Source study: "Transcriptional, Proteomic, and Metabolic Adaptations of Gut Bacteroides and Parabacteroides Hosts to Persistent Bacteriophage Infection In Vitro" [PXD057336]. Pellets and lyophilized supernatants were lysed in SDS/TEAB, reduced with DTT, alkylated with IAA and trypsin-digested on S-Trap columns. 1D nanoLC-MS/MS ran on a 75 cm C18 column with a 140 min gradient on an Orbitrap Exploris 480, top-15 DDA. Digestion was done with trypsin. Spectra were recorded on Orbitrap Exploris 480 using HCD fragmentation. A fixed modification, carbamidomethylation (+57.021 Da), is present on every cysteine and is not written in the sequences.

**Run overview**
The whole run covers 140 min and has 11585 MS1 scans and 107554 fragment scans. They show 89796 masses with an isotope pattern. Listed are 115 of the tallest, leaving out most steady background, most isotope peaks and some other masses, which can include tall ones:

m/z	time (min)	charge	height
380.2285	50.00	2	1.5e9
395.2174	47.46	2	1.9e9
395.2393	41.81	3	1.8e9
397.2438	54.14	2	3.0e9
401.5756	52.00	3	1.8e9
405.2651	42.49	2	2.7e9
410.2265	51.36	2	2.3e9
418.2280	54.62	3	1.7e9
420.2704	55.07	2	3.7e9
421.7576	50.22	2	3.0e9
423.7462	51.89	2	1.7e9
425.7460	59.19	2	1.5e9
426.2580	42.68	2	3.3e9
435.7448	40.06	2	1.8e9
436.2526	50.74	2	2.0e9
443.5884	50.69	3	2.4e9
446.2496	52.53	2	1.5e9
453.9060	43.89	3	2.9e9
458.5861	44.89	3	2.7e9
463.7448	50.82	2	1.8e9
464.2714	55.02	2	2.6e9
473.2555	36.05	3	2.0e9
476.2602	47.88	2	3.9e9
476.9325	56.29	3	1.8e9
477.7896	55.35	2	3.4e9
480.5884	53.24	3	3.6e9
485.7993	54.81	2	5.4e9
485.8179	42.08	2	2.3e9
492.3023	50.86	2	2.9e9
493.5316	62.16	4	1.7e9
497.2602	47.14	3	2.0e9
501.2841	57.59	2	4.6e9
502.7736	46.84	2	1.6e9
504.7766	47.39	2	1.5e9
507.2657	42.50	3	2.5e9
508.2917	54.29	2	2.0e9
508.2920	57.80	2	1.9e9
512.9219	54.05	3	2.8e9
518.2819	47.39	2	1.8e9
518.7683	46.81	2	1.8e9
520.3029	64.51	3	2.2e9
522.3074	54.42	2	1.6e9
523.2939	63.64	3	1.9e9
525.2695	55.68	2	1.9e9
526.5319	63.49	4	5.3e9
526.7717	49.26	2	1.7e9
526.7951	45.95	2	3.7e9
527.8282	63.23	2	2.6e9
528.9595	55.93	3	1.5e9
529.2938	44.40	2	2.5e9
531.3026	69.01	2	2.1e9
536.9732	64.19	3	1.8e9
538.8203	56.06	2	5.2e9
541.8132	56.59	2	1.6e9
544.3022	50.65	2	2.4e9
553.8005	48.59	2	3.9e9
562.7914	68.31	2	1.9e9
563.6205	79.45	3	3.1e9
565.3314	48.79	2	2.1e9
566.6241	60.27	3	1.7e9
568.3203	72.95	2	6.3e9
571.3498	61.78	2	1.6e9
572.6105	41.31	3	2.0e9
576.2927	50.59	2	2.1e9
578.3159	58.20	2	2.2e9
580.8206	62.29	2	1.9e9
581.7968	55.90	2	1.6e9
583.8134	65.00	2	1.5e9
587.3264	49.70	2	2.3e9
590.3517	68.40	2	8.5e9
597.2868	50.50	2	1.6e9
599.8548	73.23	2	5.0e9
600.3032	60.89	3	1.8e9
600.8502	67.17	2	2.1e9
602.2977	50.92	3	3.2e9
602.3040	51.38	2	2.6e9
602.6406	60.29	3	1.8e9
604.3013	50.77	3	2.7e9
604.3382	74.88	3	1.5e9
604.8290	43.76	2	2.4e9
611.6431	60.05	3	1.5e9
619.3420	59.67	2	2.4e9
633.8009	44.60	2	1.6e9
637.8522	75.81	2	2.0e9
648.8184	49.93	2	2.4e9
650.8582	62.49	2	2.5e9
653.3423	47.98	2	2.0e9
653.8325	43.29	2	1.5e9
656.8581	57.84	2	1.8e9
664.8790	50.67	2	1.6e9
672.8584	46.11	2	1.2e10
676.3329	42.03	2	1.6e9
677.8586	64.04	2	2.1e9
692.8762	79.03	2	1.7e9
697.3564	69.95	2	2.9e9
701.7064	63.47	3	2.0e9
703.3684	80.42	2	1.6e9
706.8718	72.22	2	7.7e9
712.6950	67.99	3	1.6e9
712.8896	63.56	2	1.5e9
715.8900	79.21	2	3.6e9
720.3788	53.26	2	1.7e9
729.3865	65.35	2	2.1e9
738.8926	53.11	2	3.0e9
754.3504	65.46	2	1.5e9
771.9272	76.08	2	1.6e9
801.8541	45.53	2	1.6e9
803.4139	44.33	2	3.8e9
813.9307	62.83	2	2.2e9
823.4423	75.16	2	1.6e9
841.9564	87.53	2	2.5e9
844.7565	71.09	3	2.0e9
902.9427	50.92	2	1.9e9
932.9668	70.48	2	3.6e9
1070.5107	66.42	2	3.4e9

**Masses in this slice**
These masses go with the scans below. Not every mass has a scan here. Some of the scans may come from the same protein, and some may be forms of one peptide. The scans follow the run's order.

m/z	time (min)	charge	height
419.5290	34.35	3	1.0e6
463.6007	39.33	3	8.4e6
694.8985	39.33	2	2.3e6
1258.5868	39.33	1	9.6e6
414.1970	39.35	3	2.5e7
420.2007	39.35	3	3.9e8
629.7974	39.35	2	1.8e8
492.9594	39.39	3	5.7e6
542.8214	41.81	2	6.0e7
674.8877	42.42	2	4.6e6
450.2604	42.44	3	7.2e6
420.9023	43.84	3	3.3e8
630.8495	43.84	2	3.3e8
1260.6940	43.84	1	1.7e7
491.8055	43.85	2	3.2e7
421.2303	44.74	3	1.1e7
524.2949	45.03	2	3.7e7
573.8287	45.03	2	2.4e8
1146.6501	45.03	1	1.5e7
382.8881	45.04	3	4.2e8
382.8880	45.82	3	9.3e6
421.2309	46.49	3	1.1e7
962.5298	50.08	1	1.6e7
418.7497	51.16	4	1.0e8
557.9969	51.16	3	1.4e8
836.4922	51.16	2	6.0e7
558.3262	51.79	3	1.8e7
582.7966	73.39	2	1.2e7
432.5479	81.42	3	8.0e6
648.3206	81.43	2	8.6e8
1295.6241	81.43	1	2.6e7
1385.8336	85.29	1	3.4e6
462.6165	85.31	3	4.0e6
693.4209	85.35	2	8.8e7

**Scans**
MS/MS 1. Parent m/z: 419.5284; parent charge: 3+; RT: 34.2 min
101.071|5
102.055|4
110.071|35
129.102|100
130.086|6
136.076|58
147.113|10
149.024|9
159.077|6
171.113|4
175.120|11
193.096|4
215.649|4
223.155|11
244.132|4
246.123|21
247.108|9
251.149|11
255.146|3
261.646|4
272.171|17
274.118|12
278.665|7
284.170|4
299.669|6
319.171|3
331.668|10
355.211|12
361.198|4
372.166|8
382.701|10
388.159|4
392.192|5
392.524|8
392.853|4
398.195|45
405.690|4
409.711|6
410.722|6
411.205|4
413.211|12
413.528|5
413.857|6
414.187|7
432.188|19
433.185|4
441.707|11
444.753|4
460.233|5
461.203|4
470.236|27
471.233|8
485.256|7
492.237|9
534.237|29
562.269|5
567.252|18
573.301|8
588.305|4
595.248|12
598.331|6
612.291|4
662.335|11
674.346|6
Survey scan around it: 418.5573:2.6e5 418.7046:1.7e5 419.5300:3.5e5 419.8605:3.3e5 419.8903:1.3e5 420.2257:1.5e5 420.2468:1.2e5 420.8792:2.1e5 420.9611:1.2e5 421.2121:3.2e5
What each peak is: [(136.08, "Y immonium"), (398.20, "precursor-CH4SO^3+"), (534.24, "y4"), (470.24, "y4-CH4SO"), (432.19, "b4"), (567.25, "a5"), (272.17, "y2"), (274.12, "b2-H2O"), (595.25, "b5"), (355.21, "y3-CH4SO"), (441.71, "y7^2+"), (662.34, "y5"), (175.12, "y1"), (331.67, "y5^2+"), (598.33, "y5-CH4SO"), (409.71, "y7-CH4SO^2+"), (413.86, "precursor-NH3^3+"), (299.67, "y5-CH4SO^2+"), (413.53, "precursor-H2O^3+"), (101.07, "a1"), (255.15, "y2-NH3")]
Top candidate: QYT[Dehydrated]GYKDM[Oxidation]PR
Confidence: 65%
Runners-up: other [35%]
Protein: Small ribosomal subunit protein uS8 (rpsH, A0A139L2R7, Bacteroides intestinalis), if the peptide is right

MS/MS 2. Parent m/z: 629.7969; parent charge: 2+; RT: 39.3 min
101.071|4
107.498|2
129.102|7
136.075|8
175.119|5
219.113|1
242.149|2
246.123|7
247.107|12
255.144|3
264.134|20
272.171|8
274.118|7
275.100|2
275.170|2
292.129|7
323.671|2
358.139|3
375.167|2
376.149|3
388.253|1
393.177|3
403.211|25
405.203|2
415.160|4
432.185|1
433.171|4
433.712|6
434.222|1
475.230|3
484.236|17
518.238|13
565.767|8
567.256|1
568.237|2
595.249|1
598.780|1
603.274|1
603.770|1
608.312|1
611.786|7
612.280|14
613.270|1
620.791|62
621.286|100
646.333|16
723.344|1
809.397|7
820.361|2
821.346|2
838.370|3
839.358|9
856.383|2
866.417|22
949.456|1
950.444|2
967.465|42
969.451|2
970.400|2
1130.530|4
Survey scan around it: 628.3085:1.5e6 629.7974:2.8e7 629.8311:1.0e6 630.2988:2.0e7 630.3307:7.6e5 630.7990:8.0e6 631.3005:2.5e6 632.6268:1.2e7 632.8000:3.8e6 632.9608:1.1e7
What each peak is: [(621.29, "precursor-NH3^2+"), (620.79, "precursor-H2O^2+"), (967.47, "y8"), (403.21, "y3"), (866.42, "y7"), (264.13, "a2"), (484.24, "y8^2+"), (646.33, "y5"), (518.24, "y4"), (839.36, "b7-NH3"), (565.77, "y9^2+"), (136.08, "Y immonium"), (272.17, "y2"), (809.40, "y6"), (292.13, "b2"), (274.12, "b2-H2O"), (433.71, "y7^2+"), (175.12, "y1"), (1130.53, "y9"), (433.17, "b4-NH3"), (101.07, "a1"), (838.37, "b7-H2O"), (393.18, "b3"), (376.15, "b3-NH3"), (475.23, "y8-H2O^2+"), (255.14, "y2-NH3"), (375.17, "b3-H2O"), (275.10, "b2-NH3"), (405.20, "y6^2+"), (856.38, "b7"), (970.40, "b8-NH3"), (950.44, "y8-NH3"), (323.67, "y5^2+"), (595.25, "b5-H2O"), (949.46, "y8-H2O"), (432.19, "b4-H2O"), (723.34, "b6-H2O")]
Top candidate: QYTGYKDMPR
Confidence: 99%
Protein: Small ribosomal subunit protein uS8 (rpsH, A0A139L2R7, Bacteroides intestinalis)

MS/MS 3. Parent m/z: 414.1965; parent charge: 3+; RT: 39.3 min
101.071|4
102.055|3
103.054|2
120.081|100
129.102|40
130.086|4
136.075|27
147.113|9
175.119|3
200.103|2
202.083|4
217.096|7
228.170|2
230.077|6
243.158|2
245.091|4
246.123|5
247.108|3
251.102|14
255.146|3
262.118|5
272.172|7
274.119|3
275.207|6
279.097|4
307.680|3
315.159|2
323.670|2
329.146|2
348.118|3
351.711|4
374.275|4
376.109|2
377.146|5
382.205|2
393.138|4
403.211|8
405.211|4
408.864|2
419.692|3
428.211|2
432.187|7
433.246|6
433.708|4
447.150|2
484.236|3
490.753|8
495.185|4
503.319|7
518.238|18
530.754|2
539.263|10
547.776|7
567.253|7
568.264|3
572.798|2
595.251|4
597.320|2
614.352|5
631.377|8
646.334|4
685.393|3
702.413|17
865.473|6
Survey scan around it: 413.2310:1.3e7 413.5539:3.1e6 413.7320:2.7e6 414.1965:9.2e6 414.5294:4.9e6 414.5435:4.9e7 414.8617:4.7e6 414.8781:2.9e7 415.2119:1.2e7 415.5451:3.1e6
Relative to scan 2, the neutral mass is about 18.01 Da lighter. The peaks in common include that scan's y1, y2, y3, y4, y5, y5^2+ and y7^2+.
What each peak is: [(136.08, "Y immonium"), (518.24, "y4"), (403.21, "y3"), (272.17, "y2"), (567.25, "a5"), (432.19, "b4"), (101.07, "a1"), (433.71, "y7^2+"), (646.33, "y5"), (595.25, "b5"), (274.12, "b2-H2O"), (175.12, "y1"), (255.15, "y2-NH3"), (419.69, "b7^2+"), (323.67, "y5^2+"), (315.16, "y5-NH3^2+")]
Top candidate: QYT[Dehydrated]GYKDMPR
Confidence: 50%
Runners-up: other [50%]
Protein: Small ribosomal subunit protein uS8 (rpsH, A0A139L2R7, Bacteroides intestinalis), if the peptide is right

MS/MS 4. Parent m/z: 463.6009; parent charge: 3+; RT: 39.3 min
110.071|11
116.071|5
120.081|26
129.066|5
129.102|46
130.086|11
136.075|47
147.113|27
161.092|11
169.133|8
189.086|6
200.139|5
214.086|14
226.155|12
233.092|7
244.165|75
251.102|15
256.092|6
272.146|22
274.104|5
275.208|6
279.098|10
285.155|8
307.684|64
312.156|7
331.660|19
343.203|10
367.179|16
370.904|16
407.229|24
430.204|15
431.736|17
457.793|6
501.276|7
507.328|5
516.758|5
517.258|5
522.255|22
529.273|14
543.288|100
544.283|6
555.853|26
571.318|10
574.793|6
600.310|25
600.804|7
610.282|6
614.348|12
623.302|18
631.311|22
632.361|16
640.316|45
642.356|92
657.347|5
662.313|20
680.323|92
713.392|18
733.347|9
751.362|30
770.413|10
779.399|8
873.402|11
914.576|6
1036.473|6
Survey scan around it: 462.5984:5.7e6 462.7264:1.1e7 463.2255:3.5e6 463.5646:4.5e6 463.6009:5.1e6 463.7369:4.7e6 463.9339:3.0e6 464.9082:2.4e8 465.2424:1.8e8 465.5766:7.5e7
What each peak is: [(136.08, "Y immonium"), (129.10, "y1-H2O"), (147.11, "y1"), (555.85, "y10^2+"), (370.90, "y10^3+"), (251.10, "a2"), (130.09, "y1-NH3"), (279.10, "b2"), (457.79, "y8^2+"), (275.21, "y2"), (914.58, "y8"), (507.33, "y9^2+")]
Top candidate: YDPVNKVNAIKK
Confidence: 90%
Protein: Small ribosomal subunit protein uS8 (rpsH, A0A139L2R7, Bacteroides intestinalis)

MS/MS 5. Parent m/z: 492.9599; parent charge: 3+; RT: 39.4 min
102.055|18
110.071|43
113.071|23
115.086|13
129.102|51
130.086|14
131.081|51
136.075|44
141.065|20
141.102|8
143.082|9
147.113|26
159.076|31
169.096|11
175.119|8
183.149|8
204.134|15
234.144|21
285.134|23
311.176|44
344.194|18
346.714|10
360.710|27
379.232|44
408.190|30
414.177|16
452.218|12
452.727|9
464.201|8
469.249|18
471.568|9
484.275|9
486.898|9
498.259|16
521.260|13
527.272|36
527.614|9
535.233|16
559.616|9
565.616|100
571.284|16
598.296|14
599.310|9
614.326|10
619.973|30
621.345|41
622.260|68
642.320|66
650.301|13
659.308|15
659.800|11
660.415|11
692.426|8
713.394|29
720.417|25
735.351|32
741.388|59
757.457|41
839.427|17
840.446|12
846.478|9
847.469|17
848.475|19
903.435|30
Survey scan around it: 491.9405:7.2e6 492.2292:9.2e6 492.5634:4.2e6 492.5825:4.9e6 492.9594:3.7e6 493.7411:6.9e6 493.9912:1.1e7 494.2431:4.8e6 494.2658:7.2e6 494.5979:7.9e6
What each peak is: [(129.10, "y1-H2O"), (311.18, "b5^2+"), (379.23, "y7^2+"), (110.07, "H immonium"), (621.35, "b5"), (757.46, "y7"), (360.71, "b6^2+"), (147.11, "y1"), (720.42, "b6"), (102.06, "E immonium"), (130.09, "y1-NH3")]
Top candidate: HRVVEVPASNLKK
Confidence: 90%
Protein: Small ribosomal subunit protein uS8 (rpsH, A0A139L2R7, Bacteroides intestinalis)
Probable co-eluting peptide: VRGEEAVISADDSK/3 at m/z 492.58, with y2 234.14, y4 464.20, y5 535.23, b5 571.28, b6 642.32, y7 735.35, b7 741.39

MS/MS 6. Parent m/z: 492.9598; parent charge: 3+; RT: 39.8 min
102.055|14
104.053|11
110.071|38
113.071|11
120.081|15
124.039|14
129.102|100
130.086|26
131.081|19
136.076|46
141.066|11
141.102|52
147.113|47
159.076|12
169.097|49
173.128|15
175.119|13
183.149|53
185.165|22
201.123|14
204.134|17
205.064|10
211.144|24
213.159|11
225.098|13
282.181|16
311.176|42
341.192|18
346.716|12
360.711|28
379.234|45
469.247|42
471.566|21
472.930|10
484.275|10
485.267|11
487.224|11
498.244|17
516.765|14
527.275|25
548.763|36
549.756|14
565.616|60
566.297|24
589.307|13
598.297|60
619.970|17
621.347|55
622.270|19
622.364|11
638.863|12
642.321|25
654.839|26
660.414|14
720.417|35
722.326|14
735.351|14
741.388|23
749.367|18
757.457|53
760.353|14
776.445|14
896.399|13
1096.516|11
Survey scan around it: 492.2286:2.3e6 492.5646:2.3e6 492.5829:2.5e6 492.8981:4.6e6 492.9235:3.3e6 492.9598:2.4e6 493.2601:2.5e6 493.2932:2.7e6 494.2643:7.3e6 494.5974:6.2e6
The same precursor as scan 5 and at about the same time. Recurring here: scan 5's b5, b5^2+, b6, b6^2+, y1, y7 and y7^2+.
What each peak is: [(129.10, "y1-H2O"), (621.35, "b5"), (757.46, "y7"), (147.11, "y1"), (379.23, "y7^2+"), (311.18, "b5^2+"), (110.07, "H immonium"), (720.42, "b6"), (360.71, "b6^2+"), (130.09, "y1-NH3"), (102.06, "E immonium")]
Top candidate: HRVVEVPASNLKK
Confidence: 90%
Protein: Small ribosomal subunit protein uS8 (rpsH, A0A139L2R7, Bacteroides intestinalis)
Probable co-eluting peptide: APIVTVM[Oxidation]GHVDHGK/3 at m/z 492.92, with b2 169.10, y2 204.13, b3 282.18, y3 341.19, y7 749.37, y8 896.40, y10 1096.52

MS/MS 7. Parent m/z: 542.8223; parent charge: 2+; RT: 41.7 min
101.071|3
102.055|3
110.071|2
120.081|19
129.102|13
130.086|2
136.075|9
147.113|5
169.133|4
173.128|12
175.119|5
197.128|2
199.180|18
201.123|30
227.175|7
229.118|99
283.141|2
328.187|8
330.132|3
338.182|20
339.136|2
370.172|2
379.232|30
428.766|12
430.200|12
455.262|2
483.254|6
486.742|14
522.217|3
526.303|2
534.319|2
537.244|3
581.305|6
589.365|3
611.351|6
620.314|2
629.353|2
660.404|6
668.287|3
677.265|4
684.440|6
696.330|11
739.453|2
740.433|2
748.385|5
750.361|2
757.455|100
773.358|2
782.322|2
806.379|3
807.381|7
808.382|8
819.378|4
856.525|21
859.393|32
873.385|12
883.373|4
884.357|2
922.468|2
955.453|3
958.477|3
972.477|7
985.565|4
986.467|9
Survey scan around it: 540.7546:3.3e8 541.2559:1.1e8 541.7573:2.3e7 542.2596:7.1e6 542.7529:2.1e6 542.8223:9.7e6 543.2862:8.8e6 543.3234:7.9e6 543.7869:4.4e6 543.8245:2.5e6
Against scan 6, the neutral mass is about 392.23 Da lighter. The peaks in common include that scan's y1, y7 and y7^2+. Shifted by that mass: that scan's b5 to 229.12 (b2 here), b6 to 328.19 (b3 here).
What each peak is: [(757.46, "y7"), (229.12, "b2"), (201.12, "a2"), (379.23, "y7^2+"), (856.53, "y8"), (129.10, "y1-H2O"), (428.77, "y8^2+"), (328.19, "b3"), (611.35, "internal PASNLK"), (660.40, "y6"), (483.25, "internal PASNL"), (147.11, "y1"), (985.57, "y9"), (169.13, "internal VP-CO"), (589.37, "y5"), (102.06, "E immonium"), (740.43, "y7-NH3"), (130.09, "y1-NH3"), (197.13, "internal VP"), (370.17, "internal PASN")]
Top candidate: VEVPASNLKK
Confidence: 99%
Protein: Small ribosomal subunit protein uS8 (rpsH, A0A139L2R7, Bacteroides intestinalis)

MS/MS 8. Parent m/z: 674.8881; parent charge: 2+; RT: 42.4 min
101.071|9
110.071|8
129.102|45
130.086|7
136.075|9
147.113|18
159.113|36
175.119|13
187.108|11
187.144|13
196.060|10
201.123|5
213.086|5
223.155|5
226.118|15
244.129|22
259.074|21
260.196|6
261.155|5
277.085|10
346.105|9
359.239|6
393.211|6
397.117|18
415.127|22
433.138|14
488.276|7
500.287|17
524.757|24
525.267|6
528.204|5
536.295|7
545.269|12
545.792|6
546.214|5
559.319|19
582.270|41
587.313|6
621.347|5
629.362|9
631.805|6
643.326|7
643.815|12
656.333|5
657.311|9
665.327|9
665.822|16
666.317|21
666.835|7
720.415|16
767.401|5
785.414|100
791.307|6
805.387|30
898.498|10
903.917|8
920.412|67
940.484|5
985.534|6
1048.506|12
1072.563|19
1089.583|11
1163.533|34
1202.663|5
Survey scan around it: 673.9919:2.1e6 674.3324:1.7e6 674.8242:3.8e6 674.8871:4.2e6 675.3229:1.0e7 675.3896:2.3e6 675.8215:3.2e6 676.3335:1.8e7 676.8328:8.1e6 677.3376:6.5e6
Compared with scan 6, this peptide measures about 128.10 Da lighter. The peaks in common include scan 6's b5, b6 and y1. Shifted by that mass: that scan's y7 to 629.36 (y6 here).
What each peak is: [(129.10, "y1-H2O"), (1072.56, "b10-NH3"), (147.11, "y1"), (720.42, "b6"), (1089.58, "b10"), (629.36, "y6"), (110.07, "H immonium"), (488.28, "b9^2+"), (130.09, "y1-NH3"), (260.20, "y2"), (621.35, "b5"), (1202.66, "b11")]
Top candidate: HRVVEVPASNLK
Confidence: 90%
Protein: Small ribosomal subunit protein uS8 (rpsH, A0A139L2R7, Bacteroides intestinalis)

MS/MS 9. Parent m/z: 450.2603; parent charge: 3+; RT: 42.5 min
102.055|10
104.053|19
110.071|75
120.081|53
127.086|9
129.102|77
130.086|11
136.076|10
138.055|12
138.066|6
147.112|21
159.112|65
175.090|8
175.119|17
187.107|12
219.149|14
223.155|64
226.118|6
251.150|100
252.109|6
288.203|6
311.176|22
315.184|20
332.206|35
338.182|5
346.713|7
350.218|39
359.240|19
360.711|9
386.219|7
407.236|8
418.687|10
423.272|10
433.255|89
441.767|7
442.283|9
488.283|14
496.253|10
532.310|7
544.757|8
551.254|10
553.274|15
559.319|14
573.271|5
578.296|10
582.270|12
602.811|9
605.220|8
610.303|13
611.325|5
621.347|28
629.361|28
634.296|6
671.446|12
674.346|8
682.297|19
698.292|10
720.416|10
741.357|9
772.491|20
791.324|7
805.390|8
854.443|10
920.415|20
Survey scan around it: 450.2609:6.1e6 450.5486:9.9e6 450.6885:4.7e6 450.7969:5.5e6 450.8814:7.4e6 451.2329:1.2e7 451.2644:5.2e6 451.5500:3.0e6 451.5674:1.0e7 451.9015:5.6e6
Same neutral mass as scan 8, in a different charge state and at about the same time. Shared peaks include that scan's b5, b6, y1 and y6.
What each peak is: [(129.10, "y1-H2O"), (110.07, "H immonium"), (621.35, "b5"), (629.36, "y6"), (311.18, "b5^2+"), (147.11, "y1"), (315.18, "y6^2+"), (130.09, "y1-NH3"), (102.06, "E immonium"), (720.42, "b6"), (360.71, "b6^2+"), (532.31, "y5")]
Top candidate: HRVVEVPASNLK
Confidence: 90%
Protein: Small ribosomal subunit protein uS8 (rpsH, A0A139L2R7, Bacteroides intestinalis)
Probable co-eluting peptide: SVDKDMDAEAIR/3 at m/z 450.55, with y1 175.12, b2 187.11, y2 288.20, y3 359.24, y4 488.28, y5 559.32, y6 674.35, b7 791.32, y7 805.39, y8 920.42

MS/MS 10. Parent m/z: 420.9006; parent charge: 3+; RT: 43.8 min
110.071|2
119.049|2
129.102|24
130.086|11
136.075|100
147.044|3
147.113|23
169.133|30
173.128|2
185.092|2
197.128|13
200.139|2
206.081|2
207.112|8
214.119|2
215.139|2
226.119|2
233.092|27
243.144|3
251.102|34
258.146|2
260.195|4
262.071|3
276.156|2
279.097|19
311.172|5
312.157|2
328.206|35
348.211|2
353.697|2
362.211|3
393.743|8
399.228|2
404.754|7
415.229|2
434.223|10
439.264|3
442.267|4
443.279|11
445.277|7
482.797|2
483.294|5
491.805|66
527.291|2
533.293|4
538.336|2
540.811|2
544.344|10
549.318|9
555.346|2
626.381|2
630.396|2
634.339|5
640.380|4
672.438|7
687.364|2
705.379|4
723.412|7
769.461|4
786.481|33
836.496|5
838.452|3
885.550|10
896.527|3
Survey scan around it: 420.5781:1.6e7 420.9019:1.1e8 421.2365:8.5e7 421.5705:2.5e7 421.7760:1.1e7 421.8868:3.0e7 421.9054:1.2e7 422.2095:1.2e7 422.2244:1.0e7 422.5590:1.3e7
Against scan 4, this peptide measures about 128.10 Da lighter. Shared peaks include scan 4's b2 and y1. Shifted by that mass, divided by the ion's charge: that scan's y8 to 786.48 (y7 here), y8^2+ to 393.74 (y7^2+ here), y9^2+ to 443.28 (y8^2+ here), y10^2+ to 491.81 (y9^2+ here).
What each peak is: [(136.08, "Y immonium"), (491.81, "y9^2+"), (328.21, "y6-NH3^2+"), (251.10, "a2"), (786.48, "y7"), (169.13, "internal PV-CO"), (129.10, "y1-H2O"), (147.11, "y1"), (279.10, "b2"), (197.13, "internal PV"), (130.09, "y1-NH3"), (443.28, "y8^2+"), (885.55, "y8"), (544.34, "y5"), (549.32, "y10^2+"), (393.74, "y7^2+"), (672.44, "y6"), (445.28, "y4"), (483.29, "y9-NH3^2+"), (311.17, "internal PVN"), (260.20, "y2"), (769.46, "y7-NH3"), (243.14, "internal NK"), (439.26, "internal PVNK"), (214.12, "internal VN"), (415.23, "precursor-NH3^3+"), (538.34, "internal PVNKV"), (312.16, "internal DPV")]
Top candidate: YDPVNKVNAIK
Confidence: 99%
Protein: Small ribosomal subunit protein uS8 (rpsH, A0A139L2R7, Bacteroides intestinalis)
Probable co-eluting peptide: AKEIIATVSAEK/3 at m/z 420.58, with b2 200.14, y2 276.16, y4 434.22, b4 442.27, y5 533.29, b5 555.35, b6 626.38, y6 634.34, y7 705.38

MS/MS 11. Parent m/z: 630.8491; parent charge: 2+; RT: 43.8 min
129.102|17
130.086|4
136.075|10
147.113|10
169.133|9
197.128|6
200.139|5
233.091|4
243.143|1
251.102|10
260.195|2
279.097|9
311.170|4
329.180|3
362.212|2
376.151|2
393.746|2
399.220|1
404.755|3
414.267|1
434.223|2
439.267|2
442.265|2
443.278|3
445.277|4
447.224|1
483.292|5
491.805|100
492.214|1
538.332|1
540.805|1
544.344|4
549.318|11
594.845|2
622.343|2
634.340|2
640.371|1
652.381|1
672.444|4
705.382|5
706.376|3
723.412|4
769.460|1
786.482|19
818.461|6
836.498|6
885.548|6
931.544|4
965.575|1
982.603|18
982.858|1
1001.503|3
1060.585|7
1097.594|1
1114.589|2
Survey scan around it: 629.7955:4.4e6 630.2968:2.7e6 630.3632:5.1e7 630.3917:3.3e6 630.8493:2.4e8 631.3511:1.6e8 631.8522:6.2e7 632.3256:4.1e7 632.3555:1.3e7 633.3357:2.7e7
Same neutral mass as scan 10, in a different charge state and at about the same time. Shared peaks include that scan's y5, y6, y7, y7^2+, y8, y8^2+, y9^2+ and y10^2+.
What each peak is: [(491.81, "y9^2+"), (786.48, "y7"), (982.60, "y9"), (129.10, "y1-H2O"), (549.32, "y10^2+"), (136.08, "Y immonium"), (147.11, "y1"), (251.10, "a2"), (279.10, "b2"), (169.13, "internal PV-CO"), (197.13, "internal PV"), (885.55, "y8"), (483.29, "y9-NH3^2+"), (544.34, "y5"), (311.17, "internal PVN"), (445.28, "y4"), (672.44, "y6"), (130.09, "y1-NH3"), (1001.50, "b9"), (443.28, "y8^2+"), (260.20, "y2"), (376.15, "b3"), (622.34, "precursor-NH3^2+"), (439.27, "internal PVNK"), (393.75, "y7^2+"), (1114.59, "b10"), (769.46, "y7-NH3"), (540.81, "y10-NH3^2+"), (538.33, "internal PVNKV"), (243.14, "internal NK"), (652.38, "internal PVNKVN"), (965.58, "y9-NH3")]
Top candidate: YDPVNKVNAIK
Confidence: 99%
Protein: Small ribosomal subunit protein uS8 (rpsH, A0A139L2R7, Bacteroides intestinalis)
Probable co-eluting peptide: AKEIIATVSAEK/2 at m/z 630.36, with b2 200.14, b3 329.18, y4 434.22, b4 442.27, y6 634.34, y8 818.46, y9 931.54, y10 1060.59

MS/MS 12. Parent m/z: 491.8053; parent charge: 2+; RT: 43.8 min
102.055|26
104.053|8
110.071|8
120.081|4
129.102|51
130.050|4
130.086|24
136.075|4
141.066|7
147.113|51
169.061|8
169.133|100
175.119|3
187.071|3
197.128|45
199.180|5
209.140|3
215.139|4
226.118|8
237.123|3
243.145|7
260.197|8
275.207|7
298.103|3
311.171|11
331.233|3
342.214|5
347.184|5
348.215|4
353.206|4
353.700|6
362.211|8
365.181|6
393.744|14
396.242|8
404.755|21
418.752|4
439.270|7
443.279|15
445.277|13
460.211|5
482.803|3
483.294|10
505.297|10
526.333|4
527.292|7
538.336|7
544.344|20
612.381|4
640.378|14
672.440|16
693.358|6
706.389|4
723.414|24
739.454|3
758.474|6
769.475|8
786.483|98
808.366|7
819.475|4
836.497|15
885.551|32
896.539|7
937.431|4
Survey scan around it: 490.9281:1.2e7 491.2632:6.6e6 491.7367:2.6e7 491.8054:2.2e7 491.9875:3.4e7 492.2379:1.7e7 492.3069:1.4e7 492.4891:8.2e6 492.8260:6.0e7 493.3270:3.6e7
Relative to scan 10, this peptide measures about 278.08 Da lighter. The two peak together, so the shorter may have broken off the longer in the ion source. Shared peaks include that scan's y2, y4, y5, y6, y7, y7^2+, y8 and y8^2+.
What each peak is: [(169.13, "a2"), (786.48, "y7"), (129.10, "y1-H2O"), (147.11, "y1"), (197.13, "b2"), (885.55, "y8"), (723.41, "b7"), (130.09, "y1-NH3"), (544.34, "y5"), (672.44, "y6"), (443.28, "y8^2+"), (836.50, "b8"), (393.74, "y7^2+"), (445.28, "y4"), (311.17, "b3"), (483.29, "precursor-NH3^2+"), (260.20, "y2"), (362.21, "b7^2+"), (243.15, "internal NK"), (439.27, "b4"), (538.34, "b5"), (353.70, "b7-NH3^2+"), (342.21, "internal VNK"), (706.39, "b7-NH3"), (819.48, "b8-NH3"), (353.21, "b7-H2O^2+"), (418.75, "b8^2+"), (331.23, "y3"), (482.80, "precursor-H2O^2+")]
Top candidate: PVNKVNAIK
Confidence: 99%
Protein: Small ribosomal subunit protein uS8 (rpsH, A0A139L2R7, Bacteroides intestinalis)

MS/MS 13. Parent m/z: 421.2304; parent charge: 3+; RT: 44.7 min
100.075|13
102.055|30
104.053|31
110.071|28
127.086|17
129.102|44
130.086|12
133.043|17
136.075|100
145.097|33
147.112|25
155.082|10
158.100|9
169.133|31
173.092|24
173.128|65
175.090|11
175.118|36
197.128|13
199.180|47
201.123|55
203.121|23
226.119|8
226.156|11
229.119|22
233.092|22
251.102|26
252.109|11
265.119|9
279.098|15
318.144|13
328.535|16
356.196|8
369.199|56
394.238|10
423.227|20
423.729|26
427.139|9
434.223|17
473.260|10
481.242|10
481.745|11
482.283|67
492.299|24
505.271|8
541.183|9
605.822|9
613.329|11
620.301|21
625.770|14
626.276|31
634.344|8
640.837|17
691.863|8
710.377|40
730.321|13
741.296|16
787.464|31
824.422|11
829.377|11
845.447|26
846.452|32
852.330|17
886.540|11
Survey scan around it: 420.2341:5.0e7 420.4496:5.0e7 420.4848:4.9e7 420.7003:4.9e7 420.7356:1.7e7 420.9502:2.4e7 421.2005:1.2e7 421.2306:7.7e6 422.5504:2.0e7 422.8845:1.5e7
What each peak is: [(136.08, "Y immonium"), (129.10, "y1-H2O"), (787.46, "y7"), (251.10, "a2"), (147.11, "y1"), (492.30, "y9^2+"), (328.54, "y9^3+"), (279.10, "b2"), (130.09, "y1-NH3"), (886.54, "y8"), (394.24, "y7^2+")]
Top candidate: YDPVN[Deamidated]KVNAIK
Confidence: 35%
Runners-up: YDPVNKVN[Deamidated]AIK [30%]; other [35%]
Protein: Small ribosomal subunit protein uS8 (rpsH, A0A139L2R7, Bacteroides intestinalis), if the peptide is right

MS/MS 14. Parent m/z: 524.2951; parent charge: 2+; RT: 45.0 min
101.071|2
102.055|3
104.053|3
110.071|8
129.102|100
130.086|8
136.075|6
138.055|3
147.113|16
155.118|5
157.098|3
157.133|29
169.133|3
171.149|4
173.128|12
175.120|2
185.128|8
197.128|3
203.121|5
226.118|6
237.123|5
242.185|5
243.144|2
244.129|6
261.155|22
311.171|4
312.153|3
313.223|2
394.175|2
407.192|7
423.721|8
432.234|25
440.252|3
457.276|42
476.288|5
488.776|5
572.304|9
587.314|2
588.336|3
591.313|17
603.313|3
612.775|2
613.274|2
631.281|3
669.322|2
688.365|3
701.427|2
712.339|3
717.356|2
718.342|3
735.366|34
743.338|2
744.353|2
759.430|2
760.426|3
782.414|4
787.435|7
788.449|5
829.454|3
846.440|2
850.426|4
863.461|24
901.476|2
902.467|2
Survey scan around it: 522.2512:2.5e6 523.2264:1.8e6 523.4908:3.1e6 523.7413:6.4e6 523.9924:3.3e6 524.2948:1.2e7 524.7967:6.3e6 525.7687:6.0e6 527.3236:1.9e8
What each peak is: [(129.10, "y1-H2O"), (457.28, "y4"), (735.37, "y6"), (157.13, "a2"), (432.23, "y7^2+"), (863.46, "y7"), (261.16, "y2"), (591.31, "b5"), (147.11, "y1"), (572.30, "y5"), (130.09, "y1-NH3"), (423.72, "y7-NH3^2+"), (185.13, "b2"), (787.44, "b7"), (407.19, "internal KYD"), (136.08, "Y immonium"), (244.13, "y2-NH3"), (488.78, "y8^2+"), (476.29, "b4"), (242.19, "internal LK"), (311.17, "internal PVN"), (169.13, "internal PV-CO"), (688.37, "b6"), (197.13, "internal PV"), (718.34, "y6-NH3"), (312.15, "internal DPV"), (440.25, "y4-NH3"), (243.14, "y2-H2O"), (717.36, "y6-H2O"), (901.48, "b8"), (313.22, "b3"), (846.44, "y7-NH3")]
Top candidate: ALKYDPVNK
Confidence: 99%
Protein: Small ribosomal subunit protein uS8 (rpsH, A0A139L2R7, Bacteroides intestinalis)

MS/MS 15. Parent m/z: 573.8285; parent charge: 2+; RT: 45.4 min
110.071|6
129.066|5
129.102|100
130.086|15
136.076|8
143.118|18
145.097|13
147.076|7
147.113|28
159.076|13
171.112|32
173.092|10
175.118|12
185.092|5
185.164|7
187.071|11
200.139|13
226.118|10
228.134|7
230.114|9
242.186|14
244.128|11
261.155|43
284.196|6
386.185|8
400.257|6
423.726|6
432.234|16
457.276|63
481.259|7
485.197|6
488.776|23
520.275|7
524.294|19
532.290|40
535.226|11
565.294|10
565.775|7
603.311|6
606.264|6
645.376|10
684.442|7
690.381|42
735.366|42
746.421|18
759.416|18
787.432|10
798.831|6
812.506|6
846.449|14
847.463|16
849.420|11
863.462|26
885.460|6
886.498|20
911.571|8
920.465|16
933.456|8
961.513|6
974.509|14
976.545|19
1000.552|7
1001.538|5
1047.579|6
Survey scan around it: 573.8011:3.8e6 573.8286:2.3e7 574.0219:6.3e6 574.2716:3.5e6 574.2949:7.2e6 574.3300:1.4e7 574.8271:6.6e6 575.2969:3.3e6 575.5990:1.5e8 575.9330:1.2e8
Compared with scan 14, this peptide measures about 99.07 Da heavier. The two peak together, so the shorter may have broken off the longer in the ion source. Recurring here: that scan's y1, y2, y4, y6, y7, y7^2+ and y8^2+. Moved by the same mass: scan 14's b2 to 284.20 (b3 here), b5 to 690.38 (b6 here), b6 to 787.43 (b7 here), b7 to 886.50 (b8 here), b8 to 1000.55 (b9 here).
What each peak is: [(129.10, "y1-H2O"), (457.28, "y4"), (261.16, "y2"), (690.38, "b6"), (735.37, "y6"), (171.11, "b2"), (147.11, "y1"), (863.46, "y7"), (488.78, "y8^2+"), (886.50, "b8"), (524.29, "y9^2+"), (976.55, "y8"), (143.12, "a2"), (432.23, "y7^2+"), (130.09, "y1-NH3"), (242.19, "internal LK"), (244.13, "y2-NH3"), (787.43, "b7"), (136.08, "Y immonium"), (520.28, "internal LKYD"), (1000.55, "b9"), (284.20, "b3"), (1047.58, "y9")]
Top candidate: VALKYDPVNK
Confidence: 99%
Protein: Small ribosomal subunit protein uS8 (rpsH, A0A139L2R7, Bacteroides intestinalis)

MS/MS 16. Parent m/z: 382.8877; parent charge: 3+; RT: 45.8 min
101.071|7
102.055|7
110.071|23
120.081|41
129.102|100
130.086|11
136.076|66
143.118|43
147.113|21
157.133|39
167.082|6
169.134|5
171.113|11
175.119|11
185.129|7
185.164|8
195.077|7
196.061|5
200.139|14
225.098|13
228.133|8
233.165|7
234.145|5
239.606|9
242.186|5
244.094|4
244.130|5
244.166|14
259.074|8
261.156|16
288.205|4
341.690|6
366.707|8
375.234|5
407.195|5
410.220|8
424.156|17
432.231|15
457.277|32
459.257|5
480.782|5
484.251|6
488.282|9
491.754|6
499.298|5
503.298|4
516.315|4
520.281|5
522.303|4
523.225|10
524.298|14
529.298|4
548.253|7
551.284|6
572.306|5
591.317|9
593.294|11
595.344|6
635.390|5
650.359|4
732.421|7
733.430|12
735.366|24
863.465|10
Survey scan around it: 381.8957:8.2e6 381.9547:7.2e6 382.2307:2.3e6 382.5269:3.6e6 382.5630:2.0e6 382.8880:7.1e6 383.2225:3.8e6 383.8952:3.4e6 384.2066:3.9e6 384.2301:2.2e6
The same neutral mass as scan 15, at another charge and at about the same time. Recurring here: scan 15's b2, y1, y2, y4, y6, y7, y7^2+ and y9^2+.
What each peak is: [(129.10, "y1-H2O"), (136.08, "Y immonium"), (143.12, "a2"), (457.28, "y4"), (735.37, "y6"), (147.11, "y1"), (261.16, "y2"), (432.23, "y7^2+"), (524.30, "y9^2+"), (171.11, "b2"), (130.09, "y1-NH3"), (863.47, "y7"), (244.13, "y2-NH3"), (407.20, "internal KYD"), (572.31, "y5")]
Top candidate: VALKYDPVNK
Confidence: 99%
Protein: Small ribosomal subunit protein uS8 (rpsH, A0A139L2R7, Bacteroides intestinalis)

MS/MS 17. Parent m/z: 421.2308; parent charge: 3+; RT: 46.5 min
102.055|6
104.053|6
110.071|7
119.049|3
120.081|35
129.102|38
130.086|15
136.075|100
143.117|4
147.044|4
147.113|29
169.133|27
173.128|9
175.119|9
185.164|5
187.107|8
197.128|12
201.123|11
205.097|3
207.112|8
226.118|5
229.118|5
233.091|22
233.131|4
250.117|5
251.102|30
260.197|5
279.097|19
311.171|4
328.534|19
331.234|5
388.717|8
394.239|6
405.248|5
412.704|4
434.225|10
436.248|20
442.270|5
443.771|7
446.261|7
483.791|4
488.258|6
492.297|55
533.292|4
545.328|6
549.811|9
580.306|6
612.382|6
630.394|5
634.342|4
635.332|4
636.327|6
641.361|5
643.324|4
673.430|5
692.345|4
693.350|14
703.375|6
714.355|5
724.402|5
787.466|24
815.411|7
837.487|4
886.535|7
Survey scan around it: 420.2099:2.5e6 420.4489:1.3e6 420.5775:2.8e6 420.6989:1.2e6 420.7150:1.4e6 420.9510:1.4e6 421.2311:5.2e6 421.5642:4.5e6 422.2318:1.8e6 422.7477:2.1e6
Against scan 11, the neutral mass is about 0.99 Da heavier. Recurring here: that scan's b2, y1 and y2. Shifted by that mass, divided by the ion's charge: that scan's y4 to 446.26, y5 to 545.33, y6 to 673.43, y7 to 787.47, y7^2+ to 394.24.
What each peak is: [(136.08, "Y immonium"), (492.30, "y9^2+"), (129.10, "y1-H2O"), (251.10, "a2"), (147.11, "y1"), (169.13, "internal PV-CO"), (787.47, "y7"), (328.53, "y9^3+"), (279.10, "b2"), (130.09, "y1-NH3"), (197.13, "internal PV"), (549.81, "y10^2+"), (886.54, "y8"), (446.26, "y4"), (443.77, "y8^2+"), (545.33, "y5"), (394.24, "y7^2+"), (260.20, "y2"), (331.23, "y3"), (673.43, "y6"), (311.17, "internal PVN")]
Top candidate: YDPVNKVN[Deamidated]AIK
Confidence: 99%
Protein: Small ribosomal subunit protein uS8 (rpsH, A0A139L2R7, Bacteroides intestinalis)

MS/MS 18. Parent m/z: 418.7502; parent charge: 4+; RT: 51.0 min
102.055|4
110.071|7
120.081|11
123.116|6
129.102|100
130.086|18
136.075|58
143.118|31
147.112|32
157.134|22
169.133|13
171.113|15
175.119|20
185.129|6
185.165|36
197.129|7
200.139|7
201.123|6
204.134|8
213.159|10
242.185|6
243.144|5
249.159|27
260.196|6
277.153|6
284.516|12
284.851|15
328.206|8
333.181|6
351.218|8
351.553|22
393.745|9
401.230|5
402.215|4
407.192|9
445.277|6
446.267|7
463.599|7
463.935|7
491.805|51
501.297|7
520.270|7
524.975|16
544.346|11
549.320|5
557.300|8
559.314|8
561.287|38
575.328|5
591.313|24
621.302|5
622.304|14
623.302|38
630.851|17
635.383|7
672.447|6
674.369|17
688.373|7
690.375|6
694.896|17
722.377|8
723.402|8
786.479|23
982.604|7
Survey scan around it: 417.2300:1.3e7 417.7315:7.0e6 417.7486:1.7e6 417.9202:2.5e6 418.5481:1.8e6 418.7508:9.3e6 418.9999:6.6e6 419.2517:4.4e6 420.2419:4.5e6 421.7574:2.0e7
Relative to scan 11, the neutral mass is about 411.29 Da heavier. The peaks in common include that scan's y4, y5, y6, y7, y7^2+, y9, y9^2+ and y10^2+. Shifted by that mass: that scan's b2 to 690.38 (b6 here).
What each peak is: [(129.10, "y1-H2O"), (136.08, "Y immonium"), (491.81, "y9^2+"), (147.11, "y1"), (143.12, "a2"), (786.48, "y7"), (130.09, "y1-NH3"), (630.85, "y11^2+"), (694.90, "y12^2+"), (524.98, "y14^3+"), (171.11, "b2"), (544.35, "y5"), (407.19, "internal KYD"), (393.75, "y7^2+"), (328.21, "y9^3+"), (982.60, "y9"), (463.94, "y12^3+ iso1"), (463.60, "y12^3+"), (501.30, "y13^3+"), (242.19, "y2-H2O"), (690.38, "b6"), (445.28, "y4"), (672.45, "y6"), (260.20, "y2"), (549.32, "y10^2+")]
Top candidate: VALKYDPVNKVNAIK
Confidence: 99%
Protein: Small ribosomal subunit protein uS8 (rpsH, A0A139L2R7, Bacteroides intestinalis)

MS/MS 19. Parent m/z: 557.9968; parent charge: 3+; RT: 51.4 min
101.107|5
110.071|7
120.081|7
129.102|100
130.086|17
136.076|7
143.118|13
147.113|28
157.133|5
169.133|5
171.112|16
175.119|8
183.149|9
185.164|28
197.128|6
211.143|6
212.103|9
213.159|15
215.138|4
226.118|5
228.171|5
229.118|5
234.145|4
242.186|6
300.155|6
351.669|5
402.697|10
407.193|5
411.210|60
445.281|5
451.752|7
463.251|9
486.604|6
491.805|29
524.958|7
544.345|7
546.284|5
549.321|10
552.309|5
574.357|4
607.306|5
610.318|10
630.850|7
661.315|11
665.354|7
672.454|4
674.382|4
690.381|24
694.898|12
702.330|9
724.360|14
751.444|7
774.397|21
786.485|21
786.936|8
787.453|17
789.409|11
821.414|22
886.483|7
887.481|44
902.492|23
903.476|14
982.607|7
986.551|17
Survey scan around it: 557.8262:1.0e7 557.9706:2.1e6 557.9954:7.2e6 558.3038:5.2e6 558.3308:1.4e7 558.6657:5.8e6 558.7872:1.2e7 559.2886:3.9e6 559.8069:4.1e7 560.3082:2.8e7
The same neutral mass as scan 18, at another charge and at about the same time. Shared peaks include that scan's y4, y5, y7, y9, y9^2+, y10^2+, y11^2+ and y12^2+.
What each peak is: [(129.10, "y1-H2O"), (491.81, "y9^2+"), (147.11, "y1"), (690.38, "b6"), (786.49, "y7"), (130.09, "y1-NH3"), (171.11, "b2"), (143.12, "a2"), (694.90, "y12^2+"), (549.32, "y10^2+"), (751.44, "y13^2+"), (982.61, "y9"), (630.85, "y11^2+"), (136.08, "Y immonium"), (544.35, "y5"), (242.19, "y2-H2O"), (407.19, "internal KYD"), (445.28, "y4"), (101.11, "K immonium")]
Top candidate: VALKYDPVNKVNAIK
Confidence: 99%
Protein: Small ribosomal subunit protein uS8 (rpsH, A0A139L2R7, Bacteroides intestinalis)
Probable co-eluting peptide: KVILDEIER/2 at m/z 557.83, with y1 175.12, b2 228.17, y4 546.28, y5 661.32, y6 774.40, y7 887.48, y8 986.55

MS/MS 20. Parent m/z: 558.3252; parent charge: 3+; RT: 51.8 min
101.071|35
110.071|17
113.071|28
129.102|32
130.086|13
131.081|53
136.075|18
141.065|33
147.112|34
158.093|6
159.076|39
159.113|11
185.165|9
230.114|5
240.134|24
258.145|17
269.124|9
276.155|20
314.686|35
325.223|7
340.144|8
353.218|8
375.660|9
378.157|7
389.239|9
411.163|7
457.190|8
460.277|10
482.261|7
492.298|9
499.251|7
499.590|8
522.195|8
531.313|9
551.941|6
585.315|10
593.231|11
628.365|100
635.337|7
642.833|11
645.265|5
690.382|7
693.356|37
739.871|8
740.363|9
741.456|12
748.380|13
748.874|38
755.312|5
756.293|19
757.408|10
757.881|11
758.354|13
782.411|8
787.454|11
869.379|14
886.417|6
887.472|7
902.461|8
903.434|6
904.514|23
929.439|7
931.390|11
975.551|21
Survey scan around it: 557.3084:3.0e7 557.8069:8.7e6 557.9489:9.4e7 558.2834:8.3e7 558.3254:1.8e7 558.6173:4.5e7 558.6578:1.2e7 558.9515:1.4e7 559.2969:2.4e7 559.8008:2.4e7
What each peak is: [(147.11, "y1"), (129.10, "y1-H2O"), (136.08, "Y immonium"), (130.09, "y1-NH3"), (787.45, "y7"), (492.30, "y9^2+"), (690.38, "b6")]
Top candidate: VALKYDPVN[Deamidated]KVNAIK
Confidence: 15%
Runners-up: VALKYDPVNKVN[Deamidated]AIK [10%]; other [75%]
Protein: Small ribosomal subunit protein uS8 (rpsH, A0A139L2R7, Bacteroides intestinalis), if the peptide is right

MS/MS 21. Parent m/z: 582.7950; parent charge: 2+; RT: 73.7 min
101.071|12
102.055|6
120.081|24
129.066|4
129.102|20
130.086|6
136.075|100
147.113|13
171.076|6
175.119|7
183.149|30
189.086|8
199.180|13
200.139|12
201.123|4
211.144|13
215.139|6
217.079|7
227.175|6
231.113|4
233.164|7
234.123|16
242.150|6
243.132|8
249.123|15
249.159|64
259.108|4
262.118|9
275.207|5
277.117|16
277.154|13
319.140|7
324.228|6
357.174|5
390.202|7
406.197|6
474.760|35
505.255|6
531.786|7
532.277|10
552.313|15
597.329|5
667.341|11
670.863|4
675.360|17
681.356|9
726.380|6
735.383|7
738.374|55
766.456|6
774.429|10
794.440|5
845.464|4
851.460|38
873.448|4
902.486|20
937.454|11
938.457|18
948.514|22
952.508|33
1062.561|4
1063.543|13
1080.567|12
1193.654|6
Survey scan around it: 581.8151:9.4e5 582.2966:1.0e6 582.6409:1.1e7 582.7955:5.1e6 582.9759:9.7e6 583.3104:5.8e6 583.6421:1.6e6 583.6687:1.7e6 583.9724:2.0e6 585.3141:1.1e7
What each peak is: [(136.08, "Y immonium"), (738.37, "y6"), (851.46, "y7"), (474.76, "y8^2+"), (948.51, "y8"), (552.31, "y4"), (1063.54, "y9"), (667.34, "y5"), (532.28, "y9^2+"), (189.09, "a2"), (175.12, "y1"), (217.08, "b2")]
Top candidate: TDPIADYLTR
Confidence: 99%
Protein: Small ribosomal subunit protein uS8 (rpsH, A0A139L2R7, Bacteroides intestinalis)
Probable co-eluting peptide: YIEFLQTGLENYKK/3 at m/z 582.64, with y1 147.11, y2 275.21, b2 277.15, b3 406.20, y5 681.36, y6 794.44, y8 952.51, y9 1080.57, y10 1193.65

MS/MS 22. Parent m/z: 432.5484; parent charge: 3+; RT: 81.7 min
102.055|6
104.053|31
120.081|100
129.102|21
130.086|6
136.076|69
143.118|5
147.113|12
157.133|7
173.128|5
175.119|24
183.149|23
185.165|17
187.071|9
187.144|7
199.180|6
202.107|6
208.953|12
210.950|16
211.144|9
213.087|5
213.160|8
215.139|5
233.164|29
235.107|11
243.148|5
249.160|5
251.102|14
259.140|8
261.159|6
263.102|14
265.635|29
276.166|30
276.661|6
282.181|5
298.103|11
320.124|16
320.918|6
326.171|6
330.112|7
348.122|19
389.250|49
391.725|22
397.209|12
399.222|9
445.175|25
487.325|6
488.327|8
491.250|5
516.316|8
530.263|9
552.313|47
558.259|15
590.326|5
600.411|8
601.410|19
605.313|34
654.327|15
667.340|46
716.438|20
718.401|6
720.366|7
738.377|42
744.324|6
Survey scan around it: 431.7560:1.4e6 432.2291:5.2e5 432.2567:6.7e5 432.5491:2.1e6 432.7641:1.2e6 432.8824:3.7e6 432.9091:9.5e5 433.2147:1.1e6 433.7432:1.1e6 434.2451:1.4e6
Against scan 21, the neutral mass is about 131.05 Da heavier. Shared peaks include that scan's y1, y4, y5 and y6. Shifted by that mass: that scan's b2 to 348.12 (b3 here).
What each peak is: [(136.08, "Y immonium"), (389.25, "y3"), (552.31, "y4"), (667.34, "y5"), (738.38, "y6"), (104.05, "M immonium"), (276.17, "y2"), (445.18, "b4"), (175.12, "y1"), (183.15, "internal PI-CO"), (348.12, "b3"), (320.12, "a3"), (558.26, "b5"), (397.21, "internal DPIA"), (187.07, "internal AD"), (211.14, "internal PI"), (530.26, "a5"), (259.14, "y2-NH3"), (720.37, "y6-H2O"), (187.14, "internal LT-CO"), (330.11, "b3-H2O"), (326.17, "internal DPI"), (744.32, "b7"), (276.66, "y4^2+"), (215.14, "internal LT"), (282.18, "internal PIA"), (213.09, "internal DP")]
Top candidate: MTDPIADYLTR
Confidence: 99%
Protein: Small ribosomal subunit protein uS8 (rpsH, A0A139L2R7, Bacteroides intestinalis)

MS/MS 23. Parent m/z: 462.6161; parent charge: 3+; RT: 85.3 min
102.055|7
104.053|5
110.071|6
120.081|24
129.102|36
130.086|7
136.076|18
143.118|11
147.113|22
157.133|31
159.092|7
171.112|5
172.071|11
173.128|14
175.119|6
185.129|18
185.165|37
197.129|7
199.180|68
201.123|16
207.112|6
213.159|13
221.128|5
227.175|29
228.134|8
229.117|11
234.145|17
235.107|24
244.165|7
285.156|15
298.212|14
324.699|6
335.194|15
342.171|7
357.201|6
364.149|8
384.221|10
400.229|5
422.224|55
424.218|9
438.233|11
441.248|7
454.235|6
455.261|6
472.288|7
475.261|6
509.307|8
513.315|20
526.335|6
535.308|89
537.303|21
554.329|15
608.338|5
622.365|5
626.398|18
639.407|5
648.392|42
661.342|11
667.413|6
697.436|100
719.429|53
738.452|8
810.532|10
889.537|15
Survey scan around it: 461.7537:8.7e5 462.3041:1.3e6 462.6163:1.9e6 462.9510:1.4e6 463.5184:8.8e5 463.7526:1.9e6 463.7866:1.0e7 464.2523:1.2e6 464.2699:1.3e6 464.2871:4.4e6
What each peak is: [(535.31, "y5"), (422.22, "y4"), (719.43, "y7"), (648.39, "y6"), (185.17, "a2"), (129.10, "y1-H2O"), (147.11, "y1"), (537.30, "b6-NH3"), (234.15, "y2"), (554.33, "b6"), (335.19, "y3"), (285.16, "internal ING"), (889.54, "y9"), (298.21, "internal IAI"), (213.16, "b2"), (384.22, "b4"), (228.13, "internal GLG"), (738.45, "b8"), (130.09, "y1-NH3"), (159.09, "y3-H2O^2+"), (324.70, "y6^2+"), (667.41, "b7"), (526.34, "a6")]
Top candidate: VINGLGIAIISTSK
Confidence: 99%
Protein: Small ribosomal subunit protein uS8 (rpsH, A0A139L2R7, Bacteroides intestinalis)

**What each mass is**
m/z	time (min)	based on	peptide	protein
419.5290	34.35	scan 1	QYT[Dehydrated]GYKDM[Oxidation]PR (uncertain)	rpsH, if the peptide is right
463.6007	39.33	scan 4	YDPVNKVNAIKK	rpsH
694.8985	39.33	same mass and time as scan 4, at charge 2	YDPVNKVNAIKK	rpsH
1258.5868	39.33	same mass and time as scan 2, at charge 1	QYTGYKDMPR	rpsH
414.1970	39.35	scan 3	QYT[Dehydrated]GYKDMPR (uncertain)	rpsH, if the peptide is right
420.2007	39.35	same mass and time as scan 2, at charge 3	QYTGYKDMPR	rpsH
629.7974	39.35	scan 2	QYTGYKDMPR	rpsH
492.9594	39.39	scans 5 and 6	HRVVEVPASNLKK	rpsH
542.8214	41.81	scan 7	VEVPASNLKK	rpsH
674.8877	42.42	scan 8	HRVVEVPASNLK	rpsH
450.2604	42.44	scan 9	HRVVEVPASNLK	rpsH
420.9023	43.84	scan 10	YDPVNKVNAIK	rpsH
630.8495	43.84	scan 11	YDPVNKVNAIK	rpsH
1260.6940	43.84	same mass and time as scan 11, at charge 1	YDPVNKVNAIK	rpsH
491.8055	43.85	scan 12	PVNKVNAIK	rpsH
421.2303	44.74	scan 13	YDPVN[Deamidated]KVNAIK (only a guess)	rpsH, if the peptide is right
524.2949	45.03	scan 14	ALKYDPVNK	rpsH
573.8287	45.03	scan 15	VALKYDPVNK	rpsH
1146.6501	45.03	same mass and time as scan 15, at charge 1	VALKYDPVNK	rpsH
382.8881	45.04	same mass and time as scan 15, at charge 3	VALKYDPVNK	rpsH
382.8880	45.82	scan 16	VALKYDPVNK	rpsH
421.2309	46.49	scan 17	YDPVNKVN[Deamidated]AIK	rpsH
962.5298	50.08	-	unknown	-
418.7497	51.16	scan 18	VALKYDPVNKVNAIK	rpsH
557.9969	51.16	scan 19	VALKYDPVNKVNAIK	rpsH
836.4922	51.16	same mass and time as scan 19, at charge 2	VALKYDPVNKVNAIK	rpsH
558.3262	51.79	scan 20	VALKYDPVN[Deamidated]KVNAIK (only a guess)	rpsH, if the peptide is right
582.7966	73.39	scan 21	TDPIADYLTR	rpsH
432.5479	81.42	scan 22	MTDPIADYLTR	rpsH
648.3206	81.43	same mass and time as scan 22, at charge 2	MTDPIADYLTR	rpsH
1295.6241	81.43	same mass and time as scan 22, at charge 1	MTDPIADYLTR	rpsH
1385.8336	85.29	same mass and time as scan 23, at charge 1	VINGLGIAIISTSK	rpsH
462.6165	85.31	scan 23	VINGLGIAIISTSK	rpsH
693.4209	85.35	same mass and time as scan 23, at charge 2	VINGLGIAIISTSK	rpsH

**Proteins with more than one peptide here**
- Scans 2, 4, 5, 6, 7, 8, 9, 10, 11, 12, 14, 15, 16, 17, 18, 19, 21, 22 and 23: 13 peptides of Small ribosomal subunit protein uS8 (rpsH, A0A139L2R7, Bacteroides intestinalis). These scans cover residues 1-11, 20-32, 60-75 and 86-109 of its 131 residues. Scans 1, 3, 13 and 20 may belong here too.